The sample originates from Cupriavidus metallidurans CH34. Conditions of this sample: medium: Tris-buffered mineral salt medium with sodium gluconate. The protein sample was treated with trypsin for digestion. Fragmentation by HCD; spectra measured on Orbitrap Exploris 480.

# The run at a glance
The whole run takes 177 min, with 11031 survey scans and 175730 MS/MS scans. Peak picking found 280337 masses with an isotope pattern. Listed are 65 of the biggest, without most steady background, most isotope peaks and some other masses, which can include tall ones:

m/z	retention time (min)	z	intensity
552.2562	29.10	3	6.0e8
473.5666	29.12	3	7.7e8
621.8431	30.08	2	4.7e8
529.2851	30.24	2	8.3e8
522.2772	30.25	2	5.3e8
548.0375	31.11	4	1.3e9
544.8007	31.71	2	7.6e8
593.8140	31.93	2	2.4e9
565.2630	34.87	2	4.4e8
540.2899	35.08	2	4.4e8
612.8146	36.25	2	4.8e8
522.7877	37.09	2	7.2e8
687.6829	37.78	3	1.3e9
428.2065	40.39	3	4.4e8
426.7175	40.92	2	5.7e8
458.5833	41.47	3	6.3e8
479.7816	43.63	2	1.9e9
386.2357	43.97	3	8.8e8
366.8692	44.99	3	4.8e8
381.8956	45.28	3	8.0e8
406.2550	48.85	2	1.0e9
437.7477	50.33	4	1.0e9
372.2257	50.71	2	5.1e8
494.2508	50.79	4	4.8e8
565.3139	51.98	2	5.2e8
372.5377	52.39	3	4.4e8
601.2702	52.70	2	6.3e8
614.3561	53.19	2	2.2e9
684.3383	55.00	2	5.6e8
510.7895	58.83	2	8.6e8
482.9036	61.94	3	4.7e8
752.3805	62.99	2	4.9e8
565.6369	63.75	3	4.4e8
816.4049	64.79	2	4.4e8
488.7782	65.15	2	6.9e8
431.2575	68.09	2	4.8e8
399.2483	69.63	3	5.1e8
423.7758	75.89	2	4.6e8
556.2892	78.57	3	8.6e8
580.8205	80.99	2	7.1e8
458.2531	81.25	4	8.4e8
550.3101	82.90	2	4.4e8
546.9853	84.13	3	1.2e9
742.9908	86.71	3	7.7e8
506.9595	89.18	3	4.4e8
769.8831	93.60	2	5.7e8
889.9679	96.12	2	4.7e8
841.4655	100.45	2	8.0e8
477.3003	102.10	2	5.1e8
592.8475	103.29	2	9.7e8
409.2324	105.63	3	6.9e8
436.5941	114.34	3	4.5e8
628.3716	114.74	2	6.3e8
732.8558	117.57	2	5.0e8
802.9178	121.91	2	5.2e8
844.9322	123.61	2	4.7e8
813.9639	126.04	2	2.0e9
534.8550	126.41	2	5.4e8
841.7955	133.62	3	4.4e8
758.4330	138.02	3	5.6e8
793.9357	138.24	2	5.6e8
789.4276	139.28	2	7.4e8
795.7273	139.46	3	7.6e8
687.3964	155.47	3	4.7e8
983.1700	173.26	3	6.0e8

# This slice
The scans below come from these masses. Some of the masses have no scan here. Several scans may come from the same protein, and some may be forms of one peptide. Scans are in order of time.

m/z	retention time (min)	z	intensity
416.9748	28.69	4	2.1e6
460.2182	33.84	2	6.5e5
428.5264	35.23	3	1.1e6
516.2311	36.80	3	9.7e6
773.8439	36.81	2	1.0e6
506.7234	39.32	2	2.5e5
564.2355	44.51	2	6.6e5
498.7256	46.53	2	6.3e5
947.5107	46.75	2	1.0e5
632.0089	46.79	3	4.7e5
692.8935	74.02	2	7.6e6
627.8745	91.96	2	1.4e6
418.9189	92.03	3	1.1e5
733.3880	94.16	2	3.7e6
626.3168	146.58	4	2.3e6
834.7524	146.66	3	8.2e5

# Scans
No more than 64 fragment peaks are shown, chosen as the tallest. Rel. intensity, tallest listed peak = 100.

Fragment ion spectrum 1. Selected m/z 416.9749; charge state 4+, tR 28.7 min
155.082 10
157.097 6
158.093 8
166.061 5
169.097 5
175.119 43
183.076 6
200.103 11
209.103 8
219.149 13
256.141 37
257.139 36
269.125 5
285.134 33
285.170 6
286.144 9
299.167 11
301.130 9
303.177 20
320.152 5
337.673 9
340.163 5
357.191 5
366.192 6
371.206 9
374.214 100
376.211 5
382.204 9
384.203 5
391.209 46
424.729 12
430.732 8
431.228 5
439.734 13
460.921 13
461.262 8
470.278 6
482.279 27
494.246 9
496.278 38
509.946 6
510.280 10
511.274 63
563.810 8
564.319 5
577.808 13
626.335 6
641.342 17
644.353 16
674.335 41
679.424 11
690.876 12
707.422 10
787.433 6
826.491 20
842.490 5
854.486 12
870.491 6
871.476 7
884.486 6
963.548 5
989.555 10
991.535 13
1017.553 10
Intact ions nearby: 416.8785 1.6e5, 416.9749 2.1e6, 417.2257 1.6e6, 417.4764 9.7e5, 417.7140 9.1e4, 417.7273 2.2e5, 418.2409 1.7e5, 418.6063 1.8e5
Matched peaks:
y3	374.21
y4	511.27
b7++	391.21
y1	175.12
y5	674.34
b9++	496.28
y4++	256.14
a2	257.14
b2	285.13
y2	303.18
y11++	641.34
y12+++	460.92
b10++	577.81
b8++	439.73
y12++	690.88
internal AQ	200.10
b5++	299.17
y13+++ isotope	510.28
internal YH	301.13
y5++	337.67
y4-NH3	494.25
b7-H2O++	382.20
b8-H2O++	430.73
internal HA	209.10
y1-NH3	158.09
internal VG	157.10
b3-H2O	366.19
y2-H2O	285.17
y13+++	509.95
b3	384.20
y3-NH3	357.19
b11+++	431.23
Match: HFVGRPSPIYHAQR - confident, 99%
Source protein: Tryptophan synthase beta chain (trpB, Q1LKI2)

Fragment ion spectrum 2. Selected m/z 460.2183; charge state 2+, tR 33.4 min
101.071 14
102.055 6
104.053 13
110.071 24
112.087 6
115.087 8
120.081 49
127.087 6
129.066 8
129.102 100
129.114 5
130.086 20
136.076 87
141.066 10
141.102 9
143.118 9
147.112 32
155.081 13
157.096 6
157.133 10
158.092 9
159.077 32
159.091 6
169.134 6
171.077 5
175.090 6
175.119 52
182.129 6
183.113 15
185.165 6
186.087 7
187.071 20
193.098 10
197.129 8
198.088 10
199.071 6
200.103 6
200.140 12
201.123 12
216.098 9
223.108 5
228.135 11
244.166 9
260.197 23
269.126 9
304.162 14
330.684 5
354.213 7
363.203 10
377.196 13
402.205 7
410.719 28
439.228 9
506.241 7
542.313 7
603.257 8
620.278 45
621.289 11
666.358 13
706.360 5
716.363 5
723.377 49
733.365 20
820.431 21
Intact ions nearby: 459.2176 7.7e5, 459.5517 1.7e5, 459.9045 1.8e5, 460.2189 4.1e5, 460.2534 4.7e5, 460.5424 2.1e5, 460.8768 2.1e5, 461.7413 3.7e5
Matched peaks:
y1	175.12
y5	620.28
a2	159.08
b2	187.07
y6	733.37
y3	377.20
imm. M	104.05
y1-NH3	158.09
y5-NH3	603.26
y4	506.24
imm. E	102.06
imm. R-NH3	112.09
imm. R	129.11
Match: DALNEAMR - confident, 99%
Source protein: Tryptophan synthase beta chain (trpB, Q1LKI2)

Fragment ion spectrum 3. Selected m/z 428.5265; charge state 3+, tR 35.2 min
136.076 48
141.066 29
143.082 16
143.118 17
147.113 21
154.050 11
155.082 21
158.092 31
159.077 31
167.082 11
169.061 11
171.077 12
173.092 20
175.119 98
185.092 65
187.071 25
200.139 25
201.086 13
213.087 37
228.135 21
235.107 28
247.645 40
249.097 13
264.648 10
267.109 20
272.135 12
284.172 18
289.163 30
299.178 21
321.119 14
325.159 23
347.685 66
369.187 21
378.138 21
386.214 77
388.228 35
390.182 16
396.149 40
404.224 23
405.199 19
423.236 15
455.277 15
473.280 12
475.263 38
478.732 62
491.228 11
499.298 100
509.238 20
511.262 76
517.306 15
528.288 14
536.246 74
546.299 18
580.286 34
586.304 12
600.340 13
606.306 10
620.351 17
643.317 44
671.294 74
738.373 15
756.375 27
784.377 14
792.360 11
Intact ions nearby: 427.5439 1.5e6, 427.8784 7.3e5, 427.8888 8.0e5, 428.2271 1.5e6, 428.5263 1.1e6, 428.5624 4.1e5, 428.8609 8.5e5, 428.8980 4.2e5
Matched peaks:
y1	175.12
y8++	536.25
y5++	347.69
a2	185.09
y7++	478.73
imm. Y	136.08
y3++	247.65
b2	213.09
y1-NH3	158.09
y6++	405.20
y9+++	390.18
y6-NH3	792.36
Match: DPDFDAEYRR - confident, 99%
Source protein: Tryptophan synthase beta chain (trpB, Q1LKI2)
Likely also present: EHELLNASVNR, charge 3, m/z 427.89; its peaks: b2 267.11, y2 289.16, y3 388.23, b3 396.15, y4 475.26, b4 509.24, y5 546.30

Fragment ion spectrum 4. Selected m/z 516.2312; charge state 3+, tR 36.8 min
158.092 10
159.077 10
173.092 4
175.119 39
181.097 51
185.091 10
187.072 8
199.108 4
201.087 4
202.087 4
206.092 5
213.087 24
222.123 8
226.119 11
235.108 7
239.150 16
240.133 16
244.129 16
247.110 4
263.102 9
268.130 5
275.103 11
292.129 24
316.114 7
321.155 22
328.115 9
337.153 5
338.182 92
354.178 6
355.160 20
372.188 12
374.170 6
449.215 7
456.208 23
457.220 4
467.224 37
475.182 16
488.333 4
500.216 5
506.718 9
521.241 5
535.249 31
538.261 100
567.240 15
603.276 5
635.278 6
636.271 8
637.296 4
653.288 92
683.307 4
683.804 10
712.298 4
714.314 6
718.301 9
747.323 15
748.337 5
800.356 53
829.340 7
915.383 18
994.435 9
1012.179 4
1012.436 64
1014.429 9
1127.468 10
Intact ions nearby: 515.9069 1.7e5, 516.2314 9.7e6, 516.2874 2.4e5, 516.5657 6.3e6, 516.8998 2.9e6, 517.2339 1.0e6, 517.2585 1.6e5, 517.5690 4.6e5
Matched peaks:
y4	538.26
y5	653.29
y2	338.18
y8	1012.44
y6	800.36
y1	175.12
y3	467.22
b4	535.25
internal DP	213.09
b2	292.13
internal KDPD	456.21
y2-NH3	321.16
y7	915.38
internal DPDF	475.18
internal KD	244.13
b6	747.32
internal QKD	372.19
b2-NH3	275.10
y9	1127.47
internal DP-CO	185.09
y1-NH3	158.09
internal DA-CO	159.08
y11-NH3++	683.80
internal DF	263.10
internal DPD	328.12
y8++	506.72
internal DA	187.07
y3-H2O	449.22
internal DAE	316.11
internal DF-CO	235.11
b6++	374.17
y5-H2O	635.28
b4++	268.13
internal AE	201.09
internal AE-CO	173.09
y11-H2O++	683.31
Match: YQKDPDFDAEYR - confident, 99%
Source protein: Tryptophan synthase beta chain (trpB, Q1LKI2)

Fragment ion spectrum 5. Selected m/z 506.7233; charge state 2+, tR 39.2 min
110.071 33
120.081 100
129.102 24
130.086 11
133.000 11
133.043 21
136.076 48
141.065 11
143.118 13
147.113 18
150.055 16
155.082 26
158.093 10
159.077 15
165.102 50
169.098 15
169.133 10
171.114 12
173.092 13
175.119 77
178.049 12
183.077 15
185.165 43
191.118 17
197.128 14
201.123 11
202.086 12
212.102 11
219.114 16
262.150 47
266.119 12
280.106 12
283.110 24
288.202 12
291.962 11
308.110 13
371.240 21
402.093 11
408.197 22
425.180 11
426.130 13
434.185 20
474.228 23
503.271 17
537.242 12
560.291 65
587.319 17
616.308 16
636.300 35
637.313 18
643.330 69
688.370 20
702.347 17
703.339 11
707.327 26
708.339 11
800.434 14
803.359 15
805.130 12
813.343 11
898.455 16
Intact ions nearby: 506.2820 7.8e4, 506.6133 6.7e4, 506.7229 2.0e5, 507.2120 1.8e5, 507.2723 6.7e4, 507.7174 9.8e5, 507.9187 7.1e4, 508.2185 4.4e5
Matched peaks:
y1	175.12
imm. Y	136.08
y2	262.15
a2	283.11
y4	474.23
y5	587.32
y6	702.35
b3	426.13
y1-NH3	158.09
Match: M[Oxidation]YDLPDSR - confident, 99%
Source protein: Tryptophan synthase beta chain (trpB, Q1LKI2)

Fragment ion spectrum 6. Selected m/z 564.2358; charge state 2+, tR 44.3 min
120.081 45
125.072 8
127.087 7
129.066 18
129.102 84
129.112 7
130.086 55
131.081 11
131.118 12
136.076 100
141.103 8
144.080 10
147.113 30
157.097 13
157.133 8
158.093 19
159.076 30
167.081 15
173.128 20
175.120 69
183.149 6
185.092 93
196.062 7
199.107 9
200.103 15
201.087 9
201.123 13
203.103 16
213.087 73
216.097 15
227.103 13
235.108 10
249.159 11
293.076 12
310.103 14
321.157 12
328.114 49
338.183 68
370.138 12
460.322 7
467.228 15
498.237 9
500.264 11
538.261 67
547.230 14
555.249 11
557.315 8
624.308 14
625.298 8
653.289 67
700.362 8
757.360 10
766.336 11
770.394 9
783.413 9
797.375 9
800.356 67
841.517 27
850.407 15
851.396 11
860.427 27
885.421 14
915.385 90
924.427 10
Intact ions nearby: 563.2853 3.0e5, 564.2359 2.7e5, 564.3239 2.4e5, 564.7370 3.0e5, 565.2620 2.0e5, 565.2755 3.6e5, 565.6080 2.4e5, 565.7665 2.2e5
Relative to scan 4, the neutral mass is about 419.21 Da lighter. Recurring here: scan 4's y1, y2, y3, y4, y5, y6 and y7. Shifted by that mass: that scan's b6 to 328.11 (b3 here).
Matched peaks:
imm. Y	136.08
a2	185.09
y7	915.39
b2	213.09
y1	175.12
y2	338.18
y6	800.36
y5	653.29
y4	538.26
b3	328.11
imm. F	120.08
y1-NH3	158.09
y3	467.23
b3-H2O	310.10
y2-NH3	321.16
internal AE	201.09
imm. R	129.11
Match: DPDFDAEYR - confident, 99%
Source protein: Tryptophan synthase beta chain (trpB, Q1LKI2)

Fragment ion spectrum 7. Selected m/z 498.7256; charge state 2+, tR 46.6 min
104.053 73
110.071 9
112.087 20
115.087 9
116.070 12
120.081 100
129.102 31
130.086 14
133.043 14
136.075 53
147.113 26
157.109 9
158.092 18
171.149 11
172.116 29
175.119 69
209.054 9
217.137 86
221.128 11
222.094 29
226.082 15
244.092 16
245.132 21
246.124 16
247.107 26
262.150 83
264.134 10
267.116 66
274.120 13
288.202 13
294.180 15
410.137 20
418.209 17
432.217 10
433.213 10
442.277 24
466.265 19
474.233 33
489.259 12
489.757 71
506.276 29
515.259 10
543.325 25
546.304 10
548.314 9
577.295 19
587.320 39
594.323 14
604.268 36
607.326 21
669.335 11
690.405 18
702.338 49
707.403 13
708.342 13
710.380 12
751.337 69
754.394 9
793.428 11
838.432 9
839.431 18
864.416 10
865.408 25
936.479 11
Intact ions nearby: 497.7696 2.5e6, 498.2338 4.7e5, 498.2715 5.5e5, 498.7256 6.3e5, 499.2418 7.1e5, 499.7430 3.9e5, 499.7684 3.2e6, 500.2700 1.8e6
Relative to scan 5, the neutral mass is about 16.00 Da lighter. Recurring here: that scan's y1, y2, y4, y5 and y6. Shifted by that mass: scan 5's b3 to 410.14.
Matched peaks:
y2	262.15
imm. M	104.05
y1	175.12
a2	267.12
imm. Y	136.08
y6	702.34
y5	587.32
y4	474.23
y7	865.41
b3	410.14
imm. R-NH3	112.09
y1-NH3	158.09
y7++	433.21
y1-H2O	157.11
Match: MYDLPDSR - confident, 99%
Source protein: Tryptophan synthase beta chain (trpB, Q1LKI2)

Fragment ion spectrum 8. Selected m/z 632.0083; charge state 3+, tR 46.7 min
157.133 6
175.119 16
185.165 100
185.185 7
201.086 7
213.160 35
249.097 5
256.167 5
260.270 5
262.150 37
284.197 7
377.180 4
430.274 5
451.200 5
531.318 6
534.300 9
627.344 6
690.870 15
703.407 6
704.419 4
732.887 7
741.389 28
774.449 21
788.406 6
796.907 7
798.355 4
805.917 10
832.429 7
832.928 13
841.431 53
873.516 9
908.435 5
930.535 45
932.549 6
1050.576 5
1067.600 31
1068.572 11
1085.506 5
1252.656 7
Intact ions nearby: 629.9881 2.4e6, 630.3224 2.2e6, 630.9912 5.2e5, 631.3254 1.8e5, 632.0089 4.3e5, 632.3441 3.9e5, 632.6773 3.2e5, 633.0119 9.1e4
Matched peaks:
a2	185.17
y18++	841.43
y10	930.54
b2	213.16
y11	1067.60
y16++	741.39
y8	774.45
y1	175.12
y15++	690.87
y18-NH3++	832.93
y17++	805.92
y11++	534.30
y9	873.52
b3	284.20
y17-H2O++	796.91
internal AE	201.09
y13	1252.66
y18-H2O++	832.43
b16++	732.89
y7	703.41
y5	531.32
y11-NH3	1050.58
internal IAA	256.17
y4	430.27
Match: VIAETGAGQHGVATATIAAR - confident, 99%
Source protein: Tryptophan synthase beta chain (trpB, Q1LKI2)

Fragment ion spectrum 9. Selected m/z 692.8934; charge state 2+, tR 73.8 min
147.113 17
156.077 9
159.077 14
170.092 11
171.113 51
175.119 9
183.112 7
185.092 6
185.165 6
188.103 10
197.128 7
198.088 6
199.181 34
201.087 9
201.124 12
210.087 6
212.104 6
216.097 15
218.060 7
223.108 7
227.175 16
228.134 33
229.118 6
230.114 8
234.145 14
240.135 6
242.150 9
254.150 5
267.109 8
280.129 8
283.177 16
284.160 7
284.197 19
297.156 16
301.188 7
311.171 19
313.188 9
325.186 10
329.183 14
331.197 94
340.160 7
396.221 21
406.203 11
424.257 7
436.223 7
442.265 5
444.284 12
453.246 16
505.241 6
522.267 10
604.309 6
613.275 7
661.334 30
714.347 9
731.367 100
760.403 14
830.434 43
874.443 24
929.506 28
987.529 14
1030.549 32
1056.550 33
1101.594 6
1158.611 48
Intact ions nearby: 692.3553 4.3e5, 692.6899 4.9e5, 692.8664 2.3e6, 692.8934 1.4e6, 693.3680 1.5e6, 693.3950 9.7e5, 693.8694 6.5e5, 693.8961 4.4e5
Matched peaks:
y7	731.37
y12	1158.61
y8	830.43
a2	199.18
y10	1030.55
y9	929.51
b3	284.20
b2	227.18
internal GATV	329.18
y4	406.20
y1	175.12
internal LGA	242.15
y7-NH3	714.35
internal GAT	230.11
y11	1101.59
internal GAT-H2O	212.10
Match: LLGATVVPVESGSR - confident, 99%
Source protein: Tryptophan synthase beta chain (trpB, Q1LKI2)

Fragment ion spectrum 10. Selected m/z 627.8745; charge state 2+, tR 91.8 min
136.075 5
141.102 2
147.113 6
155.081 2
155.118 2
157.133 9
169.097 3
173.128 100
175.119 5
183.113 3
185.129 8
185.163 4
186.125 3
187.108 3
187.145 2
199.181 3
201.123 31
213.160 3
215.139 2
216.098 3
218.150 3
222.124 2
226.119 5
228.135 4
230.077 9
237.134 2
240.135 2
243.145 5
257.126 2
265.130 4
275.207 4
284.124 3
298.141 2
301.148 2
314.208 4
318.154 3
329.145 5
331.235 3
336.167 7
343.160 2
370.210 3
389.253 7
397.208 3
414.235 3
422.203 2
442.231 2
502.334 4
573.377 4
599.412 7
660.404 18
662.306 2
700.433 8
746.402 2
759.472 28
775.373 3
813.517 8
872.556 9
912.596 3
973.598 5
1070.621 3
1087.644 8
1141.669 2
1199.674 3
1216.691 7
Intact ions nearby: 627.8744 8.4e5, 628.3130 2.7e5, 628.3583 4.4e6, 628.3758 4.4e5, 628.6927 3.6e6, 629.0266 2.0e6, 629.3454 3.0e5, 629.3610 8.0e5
Matched peaks:
y2-NH3	201.12
y7	700.43
y8	813.52
y1	147.11
y3-NH3	314.21
b2	228.14
y2	218.15
a4	414.24
y3	331.24
y9	912.60
y11	1141.67
b3	343.16
b4	442.23
Match: INN[Deamidated]VIGQALLAK - probable, 85%; IN[Deamidated]NVIGQALLAK - unlikely, 15%
Source protein: Tryptophan synthase beta chain (trpB, Q1LKI2)

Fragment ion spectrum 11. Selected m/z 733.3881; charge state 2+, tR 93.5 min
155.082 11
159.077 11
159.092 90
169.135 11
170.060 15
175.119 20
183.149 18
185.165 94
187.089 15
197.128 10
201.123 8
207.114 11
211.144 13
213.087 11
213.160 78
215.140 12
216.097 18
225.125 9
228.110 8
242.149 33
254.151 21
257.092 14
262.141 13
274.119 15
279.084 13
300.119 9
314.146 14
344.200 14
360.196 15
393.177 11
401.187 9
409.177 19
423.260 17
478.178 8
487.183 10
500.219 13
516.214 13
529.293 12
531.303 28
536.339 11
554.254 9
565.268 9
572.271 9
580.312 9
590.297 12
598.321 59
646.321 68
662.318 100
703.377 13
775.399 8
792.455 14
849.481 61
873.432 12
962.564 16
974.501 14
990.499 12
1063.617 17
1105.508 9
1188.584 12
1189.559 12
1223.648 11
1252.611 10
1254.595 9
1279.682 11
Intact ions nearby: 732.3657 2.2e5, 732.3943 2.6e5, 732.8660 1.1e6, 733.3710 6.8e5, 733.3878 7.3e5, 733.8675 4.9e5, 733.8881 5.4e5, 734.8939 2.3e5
Matched peaks:
imm. W	159.09
y8	849.48
y3	423.26
y10	1063.62
y9	962.56
b2	274.12
y7	792.46
internal GGAQ	314.15
b11-H2O	1188.58
b11-NH3	1189.56
y12	1279.68
y4	536.34
Match: WSETLGGAQIYLK - confident, 99%
Source protein: Tryptophan synthase beta chain (trpB, Q1LKI2)
Likely also present: LVMMTNIPGVM[Oxidation]DK, charge 2, m/z 732.87; its peaks: b2 213.16, y2 262.14, b3 344.20, y3 409.18, y5 565.27, y6 662.32, y7 775.40

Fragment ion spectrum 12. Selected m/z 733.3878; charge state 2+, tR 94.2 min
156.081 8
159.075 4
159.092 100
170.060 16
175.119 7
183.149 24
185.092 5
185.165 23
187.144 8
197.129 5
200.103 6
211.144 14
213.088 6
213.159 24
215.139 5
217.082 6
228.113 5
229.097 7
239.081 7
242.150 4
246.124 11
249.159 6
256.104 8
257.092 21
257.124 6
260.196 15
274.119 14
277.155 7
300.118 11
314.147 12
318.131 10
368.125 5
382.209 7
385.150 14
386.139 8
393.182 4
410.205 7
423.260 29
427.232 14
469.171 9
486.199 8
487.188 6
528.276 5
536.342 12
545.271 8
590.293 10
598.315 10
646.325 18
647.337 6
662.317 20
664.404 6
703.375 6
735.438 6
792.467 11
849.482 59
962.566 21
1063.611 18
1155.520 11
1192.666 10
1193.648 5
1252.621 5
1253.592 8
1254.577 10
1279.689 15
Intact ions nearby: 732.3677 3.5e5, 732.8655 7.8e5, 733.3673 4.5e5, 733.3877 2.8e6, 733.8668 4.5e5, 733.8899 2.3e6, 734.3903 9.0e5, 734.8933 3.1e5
Same precursor as scan 11. Recurring here: that scan's b2, y3, y4, y7, y8, y9, y10 and y12.
Matched peaks:
imm. W	159.09
y8	849.48
y3	423.26
y9	962.57
y10	1063.61
y12	1279.69
y2	260.20
b3-H2O	385.15
b2	274.12
internal GGAQ	314.15
y4	536.34
y7	792.47
a2	246.12
internal SET-H2O	300.12
internal SET	318.13
y11	1192.67
internal TL-CO	187.14
b2-H2O	256.10
b4-H2O	486.20
internal IY	277.16
y5	664.40
internal IY-CO	249.16
internal GAQ	257.12
internal SE	217.08
internal AQ	200.10
y6	735.44
internal TL-H2O	197.13
internal TL	215.14
internal QI	242.15
Match: WSETLGGAQIYLK - confident, 99%
Source protein: Tryptophan synthase beta chain (trpB, Q1LKI2)

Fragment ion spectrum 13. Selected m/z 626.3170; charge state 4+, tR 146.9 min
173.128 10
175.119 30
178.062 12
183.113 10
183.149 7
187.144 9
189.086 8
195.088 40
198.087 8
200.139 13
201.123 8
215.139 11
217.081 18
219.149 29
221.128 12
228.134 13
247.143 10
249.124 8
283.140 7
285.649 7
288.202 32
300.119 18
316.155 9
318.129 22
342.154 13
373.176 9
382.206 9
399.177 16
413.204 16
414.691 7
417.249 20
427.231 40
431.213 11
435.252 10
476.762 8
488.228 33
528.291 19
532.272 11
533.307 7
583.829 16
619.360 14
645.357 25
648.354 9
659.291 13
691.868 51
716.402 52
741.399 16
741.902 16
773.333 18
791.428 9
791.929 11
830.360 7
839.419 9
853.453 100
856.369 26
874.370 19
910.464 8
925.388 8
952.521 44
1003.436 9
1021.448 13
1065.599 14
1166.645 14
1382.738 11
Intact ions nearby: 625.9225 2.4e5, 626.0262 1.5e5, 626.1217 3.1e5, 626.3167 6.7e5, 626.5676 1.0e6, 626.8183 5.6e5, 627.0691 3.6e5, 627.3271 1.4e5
Matched peaks:
y7	853.45
y6	716.40
y12++	691.87
y8	952.52
b2	195.09
y7++	427.23
y2	288.20
y1	175.12
internal FV-CO	219.15
b9-H2O	856.37
y5	645.36
internal SET	318.13
y3	417.25
b9	874.37
b8	773.33
internal SE	217.08
internal SET-H2O	300.12
y13++ isotope	741.90
y10++	583.83
b4	399.18
y13++	741.40
y10	1166.65
y9	1065.60
b10	1021.45
b6	659.29
b3	342.15
internal TF-CO	221.13
y4	532.27
internal SETL	431.21
y12	1382.74
internal TL	215.14
internal FV	247.14
y11++	648.35
b10-H2O	1003.44
internal TL-CO	187.14
y8++	476.76
internal SE-CO	189.09
internal TF	249.12
y9++	533.31
Match: GHFGPYGGTFVSETLVHALDELR - confident, 99%
Source protein: Tryptophan synthase beta chain (trpB, Q1LKI2)

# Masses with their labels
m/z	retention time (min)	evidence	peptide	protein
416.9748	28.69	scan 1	HFVGRPSPIYHAQR	trpB
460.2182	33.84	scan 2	DALNEAMR	trpB
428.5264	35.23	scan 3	DPDFDAEYRR	trpB
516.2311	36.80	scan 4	YQKDPDFDAEYR	trpB
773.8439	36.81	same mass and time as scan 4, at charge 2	YQKDPDFDAEYR	trpB
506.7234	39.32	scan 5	M[Oxidation]YDLPDSR	trpB
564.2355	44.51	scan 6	DPDFDAEYR	trpB
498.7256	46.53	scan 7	MYDLPDSR	trpB
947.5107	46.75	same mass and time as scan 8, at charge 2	VIAETGAGQHGVATATIAAR	trpB
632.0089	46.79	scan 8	VIAETGAGQHGVATATIAAR	trpB
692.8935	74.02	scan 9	LLGATVVPVESGSR	trpB
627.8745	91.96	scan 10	INN[Deamidated]VIGQALLAK (site uncertain)	trpB
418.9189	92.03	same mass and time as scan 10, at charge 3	INN[Deamidated]VIGQALLAK (site uncertain)	trpB
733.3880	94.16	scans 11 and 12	WSETLGGAQIYLK	trpB
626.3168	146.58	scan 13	GHFGPYGGTFVSETLVHALDELR	trpB
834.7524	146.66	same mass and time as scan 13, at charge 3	GHFGPYGGTFVSETLVHALDELR	trpB

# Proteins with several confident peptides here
- Scans 1, 2, 3, 4, 5, 6, 7, 8, 9, 10, 11, 12 and 13: 11 peptides of Tryptophan synthase beta chain (trpB, Q1LKI2). These scans cover residues 11-41, 47-59, 63-89, 101-112, 119-138, 164-177 and 181-188 of its 407 residues.